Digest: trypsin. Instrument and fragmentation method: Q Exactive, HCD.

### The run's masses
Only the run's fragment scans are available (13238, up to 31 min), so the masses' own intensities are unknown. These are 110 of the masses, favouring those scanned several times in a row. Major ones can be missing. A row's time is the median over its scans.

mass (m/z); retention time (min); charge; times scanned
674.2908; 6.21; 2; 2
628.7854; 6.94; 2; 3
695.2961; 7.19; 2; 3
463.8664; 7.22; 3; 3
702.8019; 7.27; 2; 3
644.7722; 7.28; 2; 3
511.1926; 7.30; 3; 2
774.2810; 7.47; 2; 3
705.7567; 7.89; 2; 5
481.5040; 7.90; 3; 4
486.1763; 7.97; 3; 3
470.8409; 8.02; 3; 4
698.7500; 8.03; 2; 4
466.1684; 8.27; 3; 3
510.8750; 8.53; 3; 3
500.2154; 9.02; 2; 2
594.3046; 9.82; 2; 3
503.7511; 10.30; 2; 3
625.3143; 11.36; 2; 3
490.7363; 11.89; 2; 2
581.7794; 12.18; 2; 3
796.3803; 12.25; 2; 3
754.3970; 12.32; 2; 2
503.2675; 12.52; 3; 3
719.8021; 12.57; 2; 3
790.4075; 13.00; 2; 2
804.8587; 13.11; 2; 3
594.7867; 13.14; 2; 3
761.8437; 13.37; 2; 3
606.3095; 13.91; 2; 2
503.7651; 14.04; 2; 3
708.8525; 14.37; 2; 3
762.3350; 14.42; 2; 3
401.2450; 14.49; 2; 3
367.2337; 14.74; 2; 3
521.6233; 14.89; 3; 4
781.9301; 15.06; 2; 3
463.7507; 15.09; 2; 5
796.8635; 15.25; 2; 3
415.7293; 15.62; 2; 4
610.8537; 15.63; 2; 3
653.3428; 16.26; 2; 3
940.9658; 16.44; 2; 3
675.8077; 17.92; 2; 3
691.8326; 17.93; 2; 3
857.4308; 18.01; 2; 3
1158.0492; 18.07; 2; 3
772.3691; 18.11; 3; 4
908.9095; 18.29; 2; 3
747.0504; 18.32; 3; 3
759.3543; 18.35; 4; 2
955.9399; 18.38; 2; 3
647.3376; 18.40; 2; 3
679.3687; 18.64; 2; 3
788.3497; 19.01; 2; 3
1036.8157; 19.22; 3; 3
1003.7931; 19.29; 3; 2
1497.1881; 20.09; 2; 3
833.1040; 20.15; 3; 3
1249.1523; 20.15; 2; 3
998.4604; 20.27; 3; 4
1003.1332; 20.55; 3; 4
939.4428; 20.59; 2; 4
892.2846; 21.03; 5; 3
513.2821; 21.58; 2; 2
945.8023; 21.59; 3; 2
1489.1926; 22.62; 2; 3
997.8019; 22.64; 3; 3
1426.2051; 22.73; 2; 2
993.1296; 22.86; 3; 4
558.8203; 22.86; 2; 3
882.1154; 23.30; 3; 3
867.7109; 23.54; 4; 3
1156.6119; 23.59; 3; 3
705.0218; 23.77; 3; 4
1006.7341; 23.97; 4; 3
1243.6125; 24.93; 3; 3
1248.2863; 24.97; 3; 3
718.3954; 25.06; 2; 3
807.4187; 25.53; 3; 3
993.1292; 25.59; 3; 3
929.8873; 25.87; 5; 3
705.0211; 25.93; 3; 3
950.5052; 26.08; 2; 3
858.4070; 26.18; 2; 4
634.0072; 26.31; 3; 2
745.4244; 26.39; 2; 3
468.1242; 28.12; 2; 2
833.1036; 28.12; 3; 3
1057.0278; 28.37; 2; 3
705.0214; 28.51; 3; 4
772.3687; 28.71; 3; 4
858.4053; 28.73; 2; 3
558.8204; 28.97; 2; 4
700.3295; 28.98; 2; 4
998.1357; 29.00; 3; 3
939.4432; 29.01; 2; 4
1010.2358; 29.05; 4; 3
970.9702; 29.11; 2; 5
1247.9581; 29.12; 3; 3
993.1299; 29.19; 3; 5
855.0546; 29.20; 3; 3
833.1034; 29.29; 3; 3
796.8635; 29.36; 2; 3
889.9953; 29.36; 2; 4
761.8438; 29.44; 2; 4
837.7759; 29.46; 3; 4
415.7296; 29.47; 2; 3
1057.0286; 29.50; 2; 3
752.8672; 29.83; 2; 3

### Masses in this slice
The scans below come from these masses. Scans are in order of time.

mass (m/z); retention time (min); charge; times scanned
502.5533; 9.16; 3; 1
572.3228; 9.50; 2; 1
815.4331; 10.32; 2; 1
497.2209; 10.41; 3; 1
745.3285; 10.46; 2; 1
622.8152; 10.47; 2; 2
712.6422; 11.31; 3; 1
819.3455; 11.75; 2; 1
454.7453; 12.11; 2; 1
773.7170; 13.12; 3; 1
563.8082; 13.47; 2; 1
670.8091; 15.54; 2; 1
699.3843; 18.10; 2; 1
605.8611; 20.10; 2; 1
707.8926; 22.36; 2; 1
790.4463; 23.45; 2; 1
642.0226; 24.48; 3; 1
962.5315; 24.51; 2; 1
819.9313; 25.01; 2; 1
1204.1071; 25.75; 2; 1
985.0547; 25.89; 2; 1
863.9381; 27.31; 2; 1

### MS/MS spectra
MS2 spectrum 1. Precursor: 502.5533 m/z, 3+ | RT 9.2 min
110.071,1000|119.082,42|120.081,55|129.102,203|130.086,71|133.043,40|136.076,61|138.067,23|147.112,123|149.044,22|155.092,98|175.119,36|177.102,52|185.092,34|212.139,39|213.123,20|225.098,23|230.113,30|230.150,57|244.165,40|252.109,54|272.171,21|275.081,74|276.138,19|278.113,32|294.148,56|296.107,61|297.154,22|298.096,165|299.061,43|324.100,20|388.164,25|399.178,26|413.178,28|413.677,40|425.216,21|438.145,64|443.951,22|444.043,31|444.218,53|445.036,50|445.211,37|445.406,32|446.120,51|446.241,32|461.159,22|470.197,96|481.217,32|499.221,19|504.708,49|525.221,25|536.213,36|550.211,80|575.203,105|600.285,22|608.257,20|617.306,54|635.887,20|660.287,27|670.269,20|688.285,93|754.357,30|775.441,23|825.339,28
Proposed sequence: HC(cam)YNIHNC(cam)IM(ox)K - 99%
What each peak is:
110.07	H immonium
129.10	y1-H2O
130.09	y1-NH3
133.04	C(cam) immonium
136.08	Y immonium
147.11	y1
230.15	y2-CH4SO
252.11	internal-HN
275.08	internal-NC(cam)
276.14	y2-H2O
278.11	internal-YN
294.15	y2
296.11	internal-C(cam)Y-CO
298.10	b2
324.10	internal-C(cam)Y
388.16	internal-NC(cam)I
413.18	b6++
438.15	internal-C(cam)YN
461.16	b3
470.20	b7++
481.22	p-CH4SO+++
525.22	internal-IHNC(cam)
550.21	b8++
575.20	b4
617.31	y5-CH4SO
660.29	a5
670.27	b5-H2O
688.29	b5
825.34	b6

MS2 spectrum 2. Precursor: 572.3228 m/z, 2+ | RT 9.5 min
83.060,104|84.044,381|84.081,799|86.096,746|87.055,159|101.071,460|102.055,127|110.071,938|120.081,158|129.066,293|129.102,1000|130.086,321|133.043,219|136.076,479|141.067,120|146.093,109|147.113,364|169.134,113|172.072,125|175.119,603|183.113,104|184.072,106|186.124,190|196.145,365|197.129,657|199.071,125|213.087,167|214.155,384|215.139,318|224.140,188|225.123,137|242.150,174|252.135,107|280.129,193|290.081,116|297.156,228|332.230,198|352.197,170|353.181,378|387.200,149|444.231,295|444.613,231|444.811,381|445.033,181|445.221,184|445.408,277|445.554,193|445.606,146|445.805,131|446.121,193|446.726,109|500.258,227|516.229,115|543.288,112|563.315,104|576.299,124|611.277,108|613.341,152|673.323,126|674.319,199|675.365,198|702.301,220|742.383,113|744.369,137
Proposed sequence: QIQVVEDGKK - 99%
What each peak is:
84.04	E-H2O immonium
84.08	K-NH3 immonium
86.10	L/I immonium
101.07	a1
102.06	E immonium
129.10	y1-H2O
130.09	y1-NH3
147.11	y1
214.16	a2
224.14	b2-H2O
225.12	b2-NH3
242.15	b2
332.23	y3
352.20	b3-H2O
353.18	b3-NH3
563.32	p-H2O++
576.30	y5
675.37	y6

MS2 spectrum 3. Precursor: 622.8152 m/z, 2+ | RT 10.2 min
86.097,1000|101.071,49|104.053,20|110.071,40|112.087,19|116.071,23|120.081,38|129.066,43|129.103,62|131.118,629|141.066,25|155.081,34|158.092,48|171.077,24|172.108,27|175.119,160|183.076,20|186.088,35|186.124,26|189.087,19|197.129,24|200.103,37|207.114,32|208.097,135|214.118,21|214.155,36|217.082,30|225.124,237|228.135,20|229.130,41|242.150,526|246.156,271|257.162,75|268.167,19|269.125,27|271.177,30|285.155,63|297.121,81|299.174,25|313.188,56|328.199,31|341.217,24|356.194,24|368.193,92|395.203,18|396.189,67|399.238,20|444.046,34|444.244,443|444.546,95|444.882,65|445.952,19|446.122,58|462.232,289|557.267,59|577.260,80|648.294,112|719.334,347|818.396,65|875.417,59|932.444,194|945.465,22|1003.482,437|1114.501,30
Proposed sequence: LQAGGVAADSEAR - 99%
What each peak is:
86.10	L/I immonium
101.07	Q immonium
112.09	R-NH3 immonium
129.07	internal-AG
158.09	y1-NH3
172.11	internal-QA-CO
175.12	y1
186.09	internal-AGG
189.09	internal-SE-CO
200.10	internal-QA
214.12	internal-GGV
214.16	a2
217.08	internal-SE
225.12	b2-NH3
228.14	internal-GVA
229.13	y2-NH3
242.15	b2
246.16	y2
285.16	internal-AGGV
299.17	internal-GVAA
313.19	b3
462.23	y4
557.27	y12-H2O++
577.26	y5
648.29	y6
719.33	y7
818.40	y8
875.42	y9
932.44	y10
1003.48	y11

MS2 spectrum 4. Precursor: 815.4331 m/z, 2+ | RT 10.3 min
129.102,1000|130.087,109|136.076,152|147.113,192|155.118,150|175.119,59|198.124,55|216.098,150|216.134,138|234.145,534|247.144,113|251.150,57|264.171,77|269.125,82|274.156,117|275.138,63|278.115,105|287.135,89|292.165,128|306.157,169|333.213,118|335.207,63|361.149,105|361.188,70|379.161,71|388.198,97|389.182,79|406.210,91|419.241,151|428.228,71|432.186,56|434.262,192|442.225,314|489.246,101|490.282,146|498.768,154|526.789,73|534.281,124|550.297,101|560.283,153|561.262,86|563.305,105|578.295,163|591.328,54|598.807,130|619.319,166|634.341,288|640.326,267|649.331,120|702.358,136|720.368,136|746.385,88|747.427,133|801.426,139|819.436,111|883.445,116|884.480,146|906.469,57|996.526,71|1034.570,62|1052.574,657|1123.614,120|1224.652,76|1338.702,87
Proposed sequence: KYNTAPAHIAETVSK - 99%
What each peak is:
129.10	y1-H2O
130.09	y1-NH3
136.08	Y immonium
147.11	y1
216.10	internal-NT
216.13	y2-H2O
234.15	y2
251.15	internal-HI
264.17	a2
269.13	internal-NTA-H2O
274.16	b2-H2O
275.14	b2-NH3
278.12	internal-YN
287.14	internal-NTA
292.17	b2
306.16	internal-PAH
333.21	y3
361.15	internal-YNT-H2O
379.16	internal-YNT
388.20	b3-H2O
389.18	b3-NH3
406.21	b3
419.24	internal-PAHI
434.26	y4
442.23	b8++
489.25	b4-H2O
498.77	b9++
526.79	y10++
534.28	b10++
550.30	a5
560.28	b5-H2O
561.26	b5-NH3
563.31	y5
578.30	b5
598.81	b11++
619.32	internal-PAHIAE
634.34	y6
640.33	b12-H2O++
649.33	b12++
746.39	b7
747.43	y7
883.45	b8
884.48	y8
996.53	b9
1034.57	y10-H2O
1052.57	y10
1123.61	y11
1224.65	y12
1338.70	y13

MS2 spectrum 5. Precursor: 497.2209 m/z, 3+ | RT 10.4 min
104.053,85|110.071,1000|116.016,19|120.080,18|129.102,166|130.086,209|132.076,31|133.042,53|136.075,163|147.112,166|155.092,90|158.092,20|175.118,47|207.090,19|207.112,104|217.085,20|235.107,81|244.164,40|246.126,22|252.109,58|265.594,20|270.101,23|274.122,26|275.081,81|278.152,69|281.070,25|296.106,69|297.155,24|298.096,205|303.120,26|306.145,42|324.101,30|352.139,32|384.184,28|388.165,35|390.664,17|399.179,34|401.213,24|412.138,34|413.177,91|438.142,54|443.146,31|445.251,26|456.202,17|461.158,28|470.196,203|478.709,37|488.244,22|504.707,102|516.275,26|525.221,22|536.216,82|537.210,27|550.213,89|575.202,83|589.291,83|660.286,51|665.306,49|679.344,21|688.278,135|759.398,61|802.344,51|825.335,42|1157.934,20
Against scan 1, this peptide measures about 16.00 Da lighter. Recurring here: that scan's b3, b4, b5, b6, b6++, b7++, b8++ and y1. Shifted by that mass: that scan's y2 to 278.15.
Proposed sequence: HC(cam)YNIHNC(cam)IMK - 99%
What each peak is:
104.05	M immonium
110.07	H immonium
129.10	y1-H2O
130.09	y1-NH3
133.04	C(cam) immonium
136.08	Y immonium
147.11	y1
246.13	internal-C(cam)I-CO
252.11	internal-HN
270.10	a2
274.12	internal-C(cam)I
275.08	internal-NC(cam)
278.15	y2
296.11	internal-C(cam)Y-CO
298.10	b2
324.10	internal-C(cam)Y
388.17	internal-NC(cam)I
412.14	internal-HNC(cam)
413.18	b6++
438.14	internal-C(cam)YN
443.15	b3-H2O
461.16	b3
470.20	b7++
525.22	internal-IHNC(cam)
550.21	b8++
575.20	b4
660.29	a5
665.31	y5
688.28	b5
825.34	b6

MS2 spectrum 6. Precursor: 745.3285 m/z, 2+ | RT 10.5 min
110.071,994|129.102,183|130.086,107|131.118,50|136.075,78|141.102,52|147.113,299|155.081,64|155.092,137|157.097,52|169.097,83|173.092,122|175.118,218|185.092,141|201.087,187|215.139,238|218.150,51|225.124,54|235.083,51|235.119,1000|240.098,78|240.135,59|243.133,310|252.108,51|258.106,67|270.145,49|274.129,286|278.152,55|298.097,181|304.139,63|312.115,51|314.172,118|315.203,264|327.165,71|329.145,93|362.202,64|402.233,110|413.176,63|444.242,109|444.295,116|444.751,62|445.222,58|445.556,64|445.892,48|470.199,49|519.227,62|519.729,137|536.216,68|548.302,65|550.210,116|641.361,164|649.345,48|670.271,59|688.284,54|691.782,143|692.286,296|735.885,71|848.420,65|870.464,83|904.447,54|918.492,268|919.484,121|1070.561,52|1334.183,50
The same neutral mass as scan 5, in a different charge state and at about the same time. Recurring here: scan 5's b2, b5, b6++, b7++, b8++, y1 and y2.
Proposed sequence: HC(cam)YNIHNC(cam)IMK - 99%
What each peak is:
110.07	H immonium
129.10	y1-H2O
130.09	y1-NH3
136.08	Y immonium
147.11	y1
278.15	y2
298.10	b2
413.18	b6++
470.20	b7++
550.21	b8++
670.27	b5-H2O
688.28	b5

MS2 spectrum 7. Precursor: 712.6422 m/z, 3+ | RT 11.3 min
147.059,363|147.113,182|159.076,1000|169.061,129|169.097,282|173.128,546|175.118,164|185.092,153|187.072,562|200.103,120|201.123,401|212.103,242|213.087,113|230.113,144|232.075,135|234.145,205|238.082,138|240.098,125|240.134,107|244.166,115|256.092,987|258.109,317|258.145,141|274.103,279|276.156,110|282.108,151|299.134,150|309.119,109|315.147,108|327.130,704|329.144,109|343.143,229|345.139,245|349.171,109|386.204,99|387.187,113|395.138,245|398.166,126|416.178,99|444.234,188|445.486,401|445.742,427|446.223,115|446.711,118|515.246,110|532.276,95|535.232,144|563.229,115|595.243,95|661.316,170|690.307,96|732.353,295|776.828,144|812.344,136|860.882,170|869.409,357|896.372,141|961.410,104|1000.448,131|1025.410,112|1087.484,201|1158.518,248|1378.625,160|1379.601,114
Proposed sequence: DASAAPAC(pam)GYASMHAEQQEK - 90%
What each peak is:
147.11	y1
159.08	a2
169.06	b2-H2O
169.10	internal-AP
187.07	b2
212.10	internal-ASA-H2O
230.11	internal-ASA
232.08	internal-C(pam)G
240.10	internal-EQ-H2O
240.13	internal-AAP
256.09	b3-H2O
258.11	internal-EQ
258.15	y2-H2O
274.10	b3
276.16	y2
327.13	b4-H2O
329.14	internal-AEQ
343.14	internal-PAC(pam)
345.14	b4
386.20	y3-H2O
387.19	y3-NH3
395.14	internal-C(pam)GY
398.17	b5-H2O
416.18	b5
515.25	y4-NH3
532.28	y4
535.23	y9-H2O++
563.23	internal-PAC(pam)GY
661.32	y5
732.35	y6
776.83	y13++
812.34	y14++
860.88	y15++
869.41	y7
1000.45	y8
1087.48	y9
1158.52	y10
1378.63	y12

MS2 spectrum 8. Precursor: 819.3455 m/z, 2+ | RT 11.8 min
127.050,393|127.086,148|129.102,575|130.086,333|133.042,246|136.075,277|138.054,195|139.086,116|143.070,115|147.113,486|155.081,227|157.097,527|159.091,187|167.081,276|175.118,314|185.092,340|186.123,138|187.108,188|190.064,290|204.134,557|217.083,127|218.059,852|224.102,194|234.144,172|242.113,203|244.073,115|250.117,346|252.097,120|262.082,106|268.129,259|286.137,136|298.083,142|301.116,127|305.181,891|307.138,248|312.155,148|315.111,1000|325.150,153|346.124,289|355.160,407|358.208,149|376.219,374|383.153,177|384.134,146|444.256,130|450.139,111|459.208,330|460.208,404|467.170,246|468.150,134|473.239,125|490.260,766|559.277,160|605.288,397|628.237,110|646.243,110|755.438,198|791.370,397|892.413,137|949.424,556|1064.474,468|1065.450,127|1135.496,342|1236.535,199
Proposed sequence: C(cam)GPSTAN(deam)GTWDNATGK - 99%
What each peak is:
127.09	internal-GP-CO
129.10	y1-H2O
130.09	y1-NH3
133.04	a1
147.11	y1
155.08	internal-GP
157.10	internal-PS-CO
159.09	W immonium
167.08	internal-PS-H2O
185.09	internal-PS
186.12	y2-H2O
187.11	y2-NH3
190.06	a2
204.13	y2
218.06	b2
224.10	internal-GPS-H2O
242.11	internal-GPS
268.13	internal-PST-H2O
286.14	internal-PST
301.12	internal-DNA
305.18	y3
315.11	b3
358.21	y4-H2O
376.22	y4
384.13	b4-H2O
473.24	y5-NH3
490.26	y5
605.29	y6
791.37	y7
892.41	y8
1135.50	y11
1236.54	y12

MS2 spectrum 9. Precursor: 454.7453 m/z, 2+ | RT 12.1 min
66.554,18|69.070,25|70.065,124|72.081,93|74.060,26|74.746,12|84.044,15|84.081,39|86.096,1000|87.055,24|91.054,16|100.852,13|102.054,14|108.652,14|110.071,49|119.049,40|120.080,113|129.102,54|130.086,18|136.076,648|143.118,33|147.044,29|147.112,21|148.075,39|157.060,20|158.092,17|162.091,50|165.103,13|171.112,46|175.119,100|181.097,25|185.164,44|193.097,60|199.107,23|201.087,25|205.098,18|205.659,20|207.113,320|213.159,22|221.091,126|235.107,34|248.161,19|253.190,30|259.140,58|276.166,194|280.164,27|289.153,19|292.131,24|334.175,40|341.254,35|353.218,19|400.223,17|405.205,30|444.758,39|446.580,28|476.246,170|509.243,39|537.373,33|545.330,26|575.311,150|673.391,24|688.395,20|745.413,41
Proposed sequence: YGIVAETR - 99%
What each peak is:
72.08	V immonium
74.06	T immonium
84.04	E-H2O immonium
86.10	L/I immonium
102.05	E immonium
136.08	Y immonium
143.12	internal-GI-CO
158.09	y1-NH3
171.11	internal-GI
175.12	y1
185.16	internal-IV-CO
193.10	a2
201.09	internal-AE
213.16	internal-IV
221.09	b2
259.14	y2-NH3
276.17	y2
334.18	b3
405.21	y3
476.25	y4
575.31	y5
688.40	y6
745.41	y7

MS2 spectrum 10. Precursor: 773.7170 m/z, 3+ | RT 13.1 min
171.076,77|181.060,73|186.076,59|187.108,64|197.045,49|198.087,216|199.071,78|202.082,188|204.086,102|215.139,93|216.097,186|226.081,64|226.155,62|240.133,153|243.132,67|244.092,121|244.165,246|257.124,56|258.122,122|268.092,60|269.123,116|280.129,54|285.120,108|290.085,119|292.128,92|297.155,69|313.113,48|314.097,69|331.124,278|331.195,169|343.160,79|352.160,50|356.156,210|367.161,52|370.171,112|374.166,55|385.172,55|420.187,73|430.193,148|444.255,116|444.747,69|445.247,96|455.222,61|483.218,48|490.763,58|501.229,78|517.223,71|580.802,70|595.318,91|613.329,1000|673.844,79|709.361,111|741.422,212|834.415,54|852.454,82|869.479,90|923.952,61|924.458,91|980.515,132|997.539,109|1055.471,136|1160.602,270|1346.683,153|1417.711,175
Proposed sequence: no reliable match

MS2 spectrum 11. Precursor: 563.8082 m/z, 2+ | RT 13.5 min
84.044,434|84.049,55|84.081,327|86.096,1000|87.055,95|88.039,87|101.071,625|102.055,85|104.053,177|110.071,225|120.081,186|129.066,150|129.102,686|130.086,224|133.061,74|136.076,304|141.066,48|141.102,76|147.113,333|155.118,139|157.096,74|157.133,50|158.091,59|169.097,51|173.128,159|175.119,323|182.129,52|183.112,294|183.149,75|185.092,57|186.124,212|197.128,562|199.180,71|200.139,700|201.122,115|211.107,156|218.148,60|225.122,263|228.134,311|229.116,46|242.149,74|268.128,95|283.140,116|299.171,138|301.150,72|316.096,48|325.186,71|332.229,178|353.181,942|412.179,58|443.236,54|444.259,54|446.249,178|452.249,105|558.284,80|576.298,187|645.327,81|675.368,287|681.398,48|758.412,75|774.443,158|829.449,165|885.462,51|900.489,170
Against scan 2, this peptide measures about 17.03 Da lighter. Recurring here: that scan's y1, y3, y5 and y6. Shifted by that mass: scan 2's b2 to 225.12.
Proposed sequence: (pyro)-QIQVVEDGKK - 99%
What each peak is:
84.04	a1
84.08	K-NH3 immonium
86.10	L/I immonium
88.04	D immonium
101.07	Q immonium
102.06	E immonium
129.10	y1-H2O
130.09	y1-NH3
147.11	y1
197.13	a2
225.12	b2
301.15	internal-DGK
325.19	a3
332.23	y3
353.18	b3
443.24	y8-NH3++
452.25	b4
558.28	y5-H2O
576.30	y5
675.37	y6
885.46	y8-NH3

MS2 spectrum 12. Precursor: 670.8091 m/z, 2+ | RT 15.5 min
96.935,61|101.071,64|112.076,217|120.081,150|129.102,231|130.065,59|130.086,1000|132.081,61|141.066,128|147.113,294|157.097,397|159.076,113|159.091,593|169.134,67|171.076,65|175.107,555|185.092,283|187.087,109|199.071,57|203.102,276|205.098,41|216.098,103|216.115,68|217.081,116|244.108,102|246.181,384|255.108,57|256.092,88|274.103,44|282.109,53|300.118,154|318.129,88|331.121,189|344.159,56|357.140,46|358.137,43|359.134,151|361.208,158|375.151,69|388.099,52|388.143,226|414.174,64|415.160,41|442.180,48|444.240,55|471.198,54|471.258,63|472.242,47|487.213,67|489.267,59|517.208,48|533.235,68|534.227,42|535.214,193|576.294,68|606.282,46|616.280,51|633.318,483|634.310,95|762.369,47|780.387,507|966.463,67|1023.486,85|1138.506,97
Proposed sequence: none found

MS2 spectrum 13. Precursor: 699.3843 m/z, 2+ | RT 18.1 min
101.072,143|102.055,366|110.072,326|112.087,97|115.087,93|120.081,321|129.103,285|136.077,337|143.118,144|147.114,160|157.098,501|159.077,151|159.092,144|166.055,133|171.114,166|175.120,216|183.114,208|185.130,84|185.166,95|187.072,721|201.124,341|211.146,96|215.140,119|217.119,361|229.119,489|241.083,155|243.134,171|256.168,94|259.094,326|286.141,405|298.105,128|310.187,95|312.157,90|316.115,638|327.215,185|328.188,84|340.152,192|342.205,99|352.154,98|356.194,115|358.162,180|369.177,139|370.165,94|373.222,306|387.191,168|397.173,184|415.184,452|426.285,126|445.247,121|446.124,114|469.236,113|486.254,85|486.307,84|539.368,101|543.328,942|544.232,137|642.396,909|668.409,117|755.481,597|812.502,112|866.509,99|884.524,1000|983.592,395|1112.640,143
Proposed sequence: VGEEVEIVGIRPT - 99%
What each peak is:
102.06	y1-H2O
112.09	R-NH3 immonium
129.10	a2
143.12	internal-GI-CO
157.10	b2
159.08	internal-GE-CO
171.11	internal-GI
187.07	internal-GE
201.12	internal-EV-CO
215.14	internal-EI-CO
217.12	y2
229.12	internal-EV
241.08	internal-EE-H2O
243.13	internal-EI
259.09	internal-EE
286.14	b3
298.11	internal-GEE-H2O
316.12	internal-GEE
327.22	internal-GIR
340.15	internal-EEV-H2O
342.21	internal-VEI
356.19	y3-NH3
358.16	internal-EEV
373.22	y3
387.19	a4
397.17	b4-H2O
415.18	b4
426.29	internal-VGIR
486.31	y4
543.33	y5
642.40	y6
755.48	y7
866.51	y8-H2O
884.52	y8
983.59	y9
1112.64	y10

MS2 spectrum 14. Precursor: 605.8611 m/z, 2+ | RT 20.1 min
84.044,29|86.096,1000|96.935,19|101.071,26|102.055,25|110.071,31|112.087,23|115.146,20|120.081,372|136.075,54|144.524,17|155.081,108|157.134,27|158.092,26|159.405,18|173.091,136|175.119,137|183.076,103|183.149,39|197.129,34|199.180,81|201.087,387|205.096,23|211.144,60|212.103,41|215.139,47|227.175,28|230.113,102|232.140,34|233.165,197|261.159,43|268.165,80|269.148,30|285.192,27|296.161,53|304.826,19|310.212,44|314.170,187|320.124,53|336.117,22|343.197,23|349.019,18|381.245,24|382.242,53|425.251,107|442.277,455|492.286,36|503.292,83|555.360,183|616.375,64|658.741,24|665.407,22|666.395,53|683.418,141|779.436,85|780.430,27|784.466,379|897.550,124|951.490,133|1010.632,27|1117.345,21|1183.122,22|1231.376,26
Proposed sequence: EALLTQIPLGR - 99%
What each peak is:
84.04	E-H2O immonium
86.10	L/I immonium
101.07	Q immonium
102.06	a1
112.09	R-NH3 immonium
158.09	y1-NH3
173.09	a2
175.12	y1
183.08	b2-H2O
183.15	internal-IP-CO
197.13	internal-LT-H2O
199.18	internal-LL-CO
201.09	b2
211.14	internal-IP
212.10	internal-TQ-H2O
215.14	internal-LT
227.18	internal-LL
230.11	internal-TQ
232.14	y2
268.17	internal-PLG
296.16	b3-H2O
314.17	b3
343.20	internal-LTQ
425.25	y4-NH3
442.28	y4
555.36	y5
666.40	y6-NH3
683.42	y6
784.47	y7
897.55	y8
1010.63	y9
Likely co-fragmented peptide: IFGDYLSGALR (2+), giving b2 261.16, y5 503.29, y6 616.38, y7 779.44, y9 951.49

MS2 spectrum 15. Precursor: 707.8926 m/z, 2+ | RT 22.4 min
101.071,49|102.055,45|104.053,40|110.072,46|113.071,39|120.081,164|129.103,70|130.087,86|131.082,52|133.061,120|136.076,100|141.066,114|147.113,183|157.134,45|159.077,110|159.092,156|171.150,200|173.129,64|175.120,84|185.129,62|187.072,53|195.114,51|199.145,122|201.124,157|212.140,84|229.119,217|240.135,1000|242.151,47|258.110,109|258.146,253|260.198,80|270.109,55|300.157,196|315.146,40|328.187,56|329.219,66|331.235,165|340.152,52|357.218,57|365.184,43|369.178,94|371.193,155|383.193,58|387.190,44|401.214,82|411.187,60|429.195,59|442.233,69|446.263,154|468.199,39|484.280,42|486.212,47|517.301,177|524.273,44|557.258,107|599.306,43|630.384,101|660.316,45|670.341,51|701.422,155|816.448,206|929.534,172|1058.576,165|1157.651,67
Proposed sequence: GTVVELDALADAIK - 99%
What each peak is:
102.06	E immonium
129.10	y1-H2O
130.09	y1-NH3
131.08	a2
141.07	b2-H2O
147.11	y1
157.13	internal-AL-CO
159.08	b2
171.15	internal-VV-CO
173.13	internal-TV-CO
185.13	internal-AL
187.07	internal-DA
199.15	internal-VV
201.12	internal-TV
229.12	internal-VE
240.14	b3-H2O
258.11	internal-ADA
258.15	b3
260.20	y2
300.16	internal-LDA
328.19	internal-VVE
329.22	a4
331.24	y3
357.22	b4
371.19	internal-DALA
446.26	y4
517.30	y5
630.38	y6
701.42	y7
816.45	y8
929.53	y9
1058.58	y10
1157.65	y11

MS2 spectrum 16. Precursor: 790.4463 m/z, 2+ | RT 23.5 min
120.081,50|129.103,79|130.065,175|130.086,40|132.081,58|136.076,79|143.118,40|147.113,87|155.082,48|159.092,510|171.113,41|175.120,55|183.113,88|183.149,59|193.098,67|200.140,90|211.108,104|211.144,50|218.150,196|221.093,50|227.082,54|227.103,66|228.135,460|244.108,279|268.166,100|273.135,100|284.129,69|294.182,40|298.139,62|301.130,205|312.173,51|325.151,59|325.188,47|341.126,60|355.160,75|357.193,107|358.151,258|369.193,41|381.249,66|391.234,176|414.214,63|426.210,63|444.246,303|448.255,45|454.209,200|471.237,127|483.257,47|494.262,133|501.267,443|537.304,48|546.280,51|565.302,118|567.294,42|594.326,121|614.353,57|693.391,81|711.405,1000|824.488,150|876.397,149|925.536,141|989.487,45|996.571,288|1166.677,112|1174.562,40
Proposed sequence: INWGIATLPLGPEAK - 99%
What each peak is:
129.10	y1-H2O
130.09	y1-NH3
143.12	internal-GI-CO
147.11	y1
155.08	internal-GP
159.09	W immonium
171.11	internal-GI
183.15	internal-LP-CO
200.14	a2
211.11	b2-NH3
211.14	internal-LP
218.15	y2
227.10	internal-PE
228.14	b2
244.11	internal-WG
268.17	internal-PLG
273.14	internal-NW-CO
298.14	internal-PEA
301.13	internal-NW
355.16	internal-GPEA
357.19	internal-WGI
358.15	internal-NWG
381.25	internal-LPLG
414.21	b3
444.25	y4
454.21	b4-NH3
471.24	b4
483.26	y5-H2O
494.26	internal-PLGPE
501.27	y5
565.30	internal-PLGPEA
567.29	b5-NH3
614.35	y6
693.39	y7-H2O
711.41	y7
824.49	y8
925.54	y9
996.57	y10
1166.68	y12

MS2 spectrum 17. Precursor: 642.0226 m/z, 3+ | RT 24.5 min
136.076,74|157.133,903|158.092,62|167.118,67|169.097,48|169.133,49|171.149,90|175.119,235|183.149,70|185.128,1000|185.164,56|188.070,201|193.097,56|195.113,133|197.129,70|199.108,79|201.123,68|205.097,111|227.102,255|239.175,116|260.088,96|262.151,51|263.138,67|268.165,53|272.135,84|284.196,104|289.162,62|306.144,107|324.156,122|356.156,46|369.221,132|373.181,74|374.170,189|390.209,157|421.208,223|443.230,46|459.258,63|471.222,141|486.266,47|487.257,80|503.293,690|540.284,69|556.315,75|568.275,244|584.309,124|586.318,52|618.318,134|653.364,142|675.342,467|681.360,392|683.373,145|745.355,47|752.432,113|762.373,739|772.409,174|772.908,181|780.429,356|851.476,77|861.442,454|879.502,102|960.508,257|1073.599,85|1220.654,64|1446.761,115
Proposed sequence: ALVPPPEFIVVSGDLTNR - 99%
What each peak is:
157.13	a2
158.09	y1-NH3
167.12	b2-H2O
169.13	internal-VP-CO
175.12	y1
185.13	b2
195.11	internal-PP
197.13	internal-VP
199.11	internal-PE-CO
227.10	internal-PE
260.09	internal-SGD
272.14	y2-NH3
284.20	b3
289.16	y2
306.14	internal-PPE-H2O
324.16	internal-PPE
373.18	y3-NH3
374.17	internal-PEF
390.21	y3
421.21	internal-PPPE
471.22	internal-PPEF
486.27	y4-NH3
487.26	internal-PEFI
503.29	y4
568.28	internal-PPPEF
584.31	internal-PPEFI
618.32	y5
675.34	y6
681.36	internal-PPPEFI
683.37	internal-PPEFIV
762.37	y7
772.41	y14++
772.91	y14++ isotope
861.44	y8
960.51	y9
1073.60	y10
1220.65	y11
1446.76	y13

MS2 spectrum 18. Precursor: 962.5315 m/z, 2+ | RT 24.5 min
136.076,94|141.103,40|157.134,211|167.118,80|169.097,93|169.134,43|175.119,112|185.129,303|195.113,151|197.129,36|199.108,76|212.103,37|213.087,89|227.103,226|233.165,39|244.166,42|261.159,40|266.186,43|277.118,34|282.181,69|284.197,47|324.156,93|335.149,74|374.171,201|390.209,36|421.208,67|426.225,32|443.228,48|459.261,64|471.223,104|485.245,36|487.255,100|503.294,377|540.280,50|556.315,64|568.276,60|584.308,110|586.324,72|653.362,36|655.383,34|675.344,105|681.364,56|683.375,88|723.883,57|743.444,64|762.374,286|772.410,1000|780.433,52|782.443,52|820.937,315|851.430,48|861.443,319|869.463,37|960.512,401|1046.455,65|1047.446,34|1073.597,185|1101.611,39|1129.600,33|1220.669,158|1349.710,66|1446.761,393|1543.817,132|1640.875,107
The same neutral mass as scan 17, at another charge and at about the same time. Recurring here: scan 17's y6, y7, y8, y9, y10, y11, y13 and y14++.
Proposed sequence: ALVPPPEFIVVSGDLTNR - 99%
What each peak is:
157.13	a2
167.12	b2-H2O
169.13	internal-VP-CO
175.12	y1
185.13	b2
195.11	internal-PP
197.13	internal-VP
199.11	internal-PE-CO
227.10	internal-PE
233.17	internal-FI-CO
261.16	internal-FI
266.19	b3-H2O
277.12	internal-EF
284.20	b3
324.16	internal-PPE
374.17	internal-PEF
390.21	y3
421.21	internal-PPPE
471.22	internal-PPEF
487.26	internal-PEFI
503.29	y4
568.28	internal-PPPEF
584.31	internal-PPEFI
586.32	internal-PEFIV
675.34	y6
681.36	internal-PPPEFI
683.38	internal-PPEFIV
723.88	y13++
762.37	y7
772.41	y14++
820.94	y15++
861.44	y8
960.51	y9
1073.60	y10
1220.67	y11
1349.71	y12
1446.76	y13
1543.82	y14
1640.88	y15

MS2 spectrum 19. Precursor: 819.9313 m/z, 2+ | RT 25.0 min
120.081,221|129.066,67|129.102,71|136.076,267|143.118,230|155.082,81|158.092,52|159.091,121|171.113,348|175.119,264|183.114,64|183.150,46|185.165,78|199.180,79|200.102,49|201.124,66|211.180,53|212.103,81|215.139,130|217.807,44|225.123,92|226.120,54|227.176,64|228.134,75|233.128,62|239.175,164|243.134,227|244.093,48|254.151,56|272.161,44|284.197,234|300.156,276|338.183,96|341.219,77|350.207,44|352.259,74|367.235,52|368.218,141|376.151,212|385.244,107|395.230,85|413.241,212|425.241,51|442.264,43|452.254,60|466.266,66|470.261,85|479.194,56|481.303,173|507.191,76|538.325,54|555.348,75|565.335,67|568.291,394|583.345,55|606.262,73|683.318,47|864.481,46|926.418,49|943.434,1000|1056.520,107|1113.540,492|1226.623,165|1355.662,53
Proposed sequence: LGLELGLPYDMVYR - 99%
What each peak is:
136.08	Y immonium
143.12	a2
158.09	y1-NH3
171.11	b2
175.12	y1
215.14	internal-LE-CO
225.12	internal-LE-H2O
243.13	internal-LE
284.20	b3
300.16	internal-GLE
338.18	y2
376.15	internal-PYD
385.24	a4
395.23	b4-H2O
413.24	b4
507.19	internal-PYDM
555.35	a6
565.34	b6-H2O
568.29	y4
583.35	b6
606.26	internal-PYDMV
683.32	y5
943.43	y7
1056.52	y8
1113.54	y9
1226.62	y10
1355.66	y11

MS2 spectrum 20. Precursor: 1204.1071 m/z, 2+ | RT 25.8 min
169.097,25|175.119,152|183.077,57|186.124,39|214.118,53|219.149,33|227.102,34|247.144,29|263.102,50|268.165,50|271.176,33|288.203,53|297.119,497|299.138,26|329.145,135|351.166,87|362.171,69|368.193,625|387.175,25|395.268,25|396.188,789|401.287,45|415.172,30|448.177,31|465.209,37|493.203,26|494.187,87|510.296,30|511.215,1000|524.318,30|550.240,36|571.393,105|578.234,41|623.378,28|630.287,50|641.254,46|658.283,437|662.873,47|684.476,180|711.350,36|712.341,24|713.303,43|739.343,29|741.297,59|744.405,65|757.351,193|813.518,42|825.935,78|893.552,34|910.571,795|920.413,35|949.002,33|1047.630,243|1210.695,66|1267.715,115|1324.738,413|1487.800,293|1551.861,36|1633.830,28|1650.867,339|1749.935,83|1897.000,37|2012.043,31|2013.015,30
Proposed sequence: (pyro)-QANVDFVYYGGYHPELGLILR - 99%
What each peak is:
175.12	y1
183.08	b2
186.12	internal-NV-CO
214.12	internal-NV
219.15	internal-FV-CO
227.10	internal-PE
247.14	internal-FV
263.10	internal-DF
271.18	y2-NH3
288.20	y2
297.12	b3
329.15	internal-NVD
362.17	internal-VDF
368.19	a4
396.19	b4
401.29	y3
415.17	internal-GGYH
493.20	b5-H2O
494.19	b5-NH3
511.22	b5
571.39	y5
623.38	internal-PELGLI
630.29	a6
641.25	b6-NH3
658.28	b6
662.87	y12++
684.48	y6
739.34	b7-H2O
744.41	y13++
757.35	b7
813.52	y7
825.94	y14++
893.55	y8-NH3
910.57	y8
920.41	b8
949.00	y16++
1047.63	y9
1210.70	y10
1267.72	y11
1324.74	y12
1487.80	y13
1633.83	y14-NH3
1650.87	y14
1749.94	y15
1897.00	y16
2012.04	y17

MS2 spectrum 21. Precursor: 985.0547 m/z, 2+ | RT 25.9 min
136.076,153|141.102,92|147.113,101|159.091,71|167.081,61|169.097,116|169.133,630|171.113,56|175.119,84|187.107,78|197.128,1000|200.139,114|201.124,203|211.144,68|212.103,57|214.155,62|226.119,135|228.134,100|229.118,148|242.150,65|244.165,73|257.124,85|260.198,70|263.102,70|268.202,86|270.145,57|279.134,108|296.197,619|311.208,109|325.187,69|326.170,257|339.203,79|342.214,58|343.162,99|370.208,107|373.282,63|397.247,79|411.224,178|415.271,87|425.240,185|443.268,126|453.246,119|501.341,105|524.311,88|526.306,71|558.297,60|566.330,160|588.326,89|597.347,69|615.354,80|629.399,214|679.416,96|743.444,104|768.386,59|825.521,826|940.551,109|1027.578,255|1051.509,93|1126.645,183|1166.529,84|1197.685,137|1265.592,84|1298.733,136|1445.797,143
Proposed sequence: DIPVVFTAVSDPVGAQLIK - 99%
What each peak is:
147.11	y1
201.12	a2
228.13	internal-VGA
229.12	b2
257.12	internal-GAQ
260.20	y2
296.20	internal-PVV
325.19	internal-PVGA
326.17	b3
370.21	internal-GAQL
373.28	y3
397.25	a4
425.24	b4
443.27	internal-PVVF
453.25	internal-PVGAQ
501.34	y4
524.31	b5
566.33	internal-PVGAQL
615.35	internal-PVVFTA
629.40	y6
825.52	y8
940.55	y9
1027.58	y10
1126.65	y11
1197.69	y12
1298.73	y13
1445.80	y14

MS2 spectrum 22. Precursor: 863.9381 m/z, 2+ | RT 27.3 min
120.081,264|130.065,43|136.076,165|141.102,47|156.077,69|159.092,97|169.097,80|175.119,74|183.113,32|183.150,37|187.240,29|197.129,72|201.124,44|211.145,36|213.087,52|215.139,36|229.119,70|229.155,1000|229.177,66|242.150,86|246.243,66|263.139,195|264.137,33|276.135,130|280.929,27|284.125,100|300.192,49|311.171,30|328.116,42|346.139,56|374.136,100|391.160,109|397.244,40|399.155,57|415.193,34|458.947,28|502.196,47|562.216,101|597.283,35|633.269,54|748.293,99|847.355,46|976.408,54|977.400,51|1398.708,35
Proposed sequence: DPDAYWVEIIQPAPL - 99%
What each peak is:
136.08	Y immonium
141.10	internal-PA-CO
159.09	W immonium
169.10	internal-PA
201.12	internal-VE-CO
211.15	y2-H2O
213.09	b2
229.12	internal-VE
229.16	y2
242.15	internal-IQ
284.13	internal-PDA
300.19	y3
328.12	b3
397.24	y4
399.16	b4
562.22	b5
633.27	internal-PDAYW
748.29	b6
847.36	b7
976.41	b8

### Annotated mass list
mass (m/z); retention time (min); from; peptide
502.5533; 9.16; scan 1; HC(cam)YNIHNC(cam)IM(ox)K
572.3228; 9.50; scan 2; QIQVVEDGKK
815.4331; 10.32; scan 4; KYNTAPAHIAETVSK
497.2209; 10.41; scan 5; HC(cam)YNIHNC(cam)IMK
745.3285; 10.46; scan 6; HC(cam)YNIHNC(cam)IMK
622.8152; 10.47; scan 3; LQAGGVAADSEAR
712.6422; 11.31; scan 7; DASAAPAC(pam)GYASMHAEQQEK
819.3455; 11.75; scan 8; C(cam)GPSTAN(deam)GTWDNATGK
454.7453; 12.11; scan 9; YGIVAETR
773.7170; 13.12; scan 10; unknown
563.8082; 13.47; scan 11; (pyro)-QIQVVEDGKK
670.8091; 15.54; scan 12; unknown
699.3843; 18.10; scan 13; VGEEVEIVGIRPT
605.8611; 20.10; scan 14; EALLTQIPLGR
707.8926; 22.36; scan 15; GTVVELDALADAIK
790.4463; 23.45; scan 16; INWGIATLPLGPEAK
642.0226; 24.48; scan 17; ALVPPPEFIVVSGDLTNR
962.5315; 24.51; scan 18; ALVPPPEFIVVSGDLTNR
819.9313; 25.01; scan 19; LGLELGLPYDMVYR
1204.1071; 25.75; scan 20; (pyro)-QANVDFVYYGGYHPELGLILR
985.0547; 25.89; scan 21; DIPVVFTAVSDPVGAQLIK
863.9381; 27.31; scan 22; DPDAYWVEIIQPAPL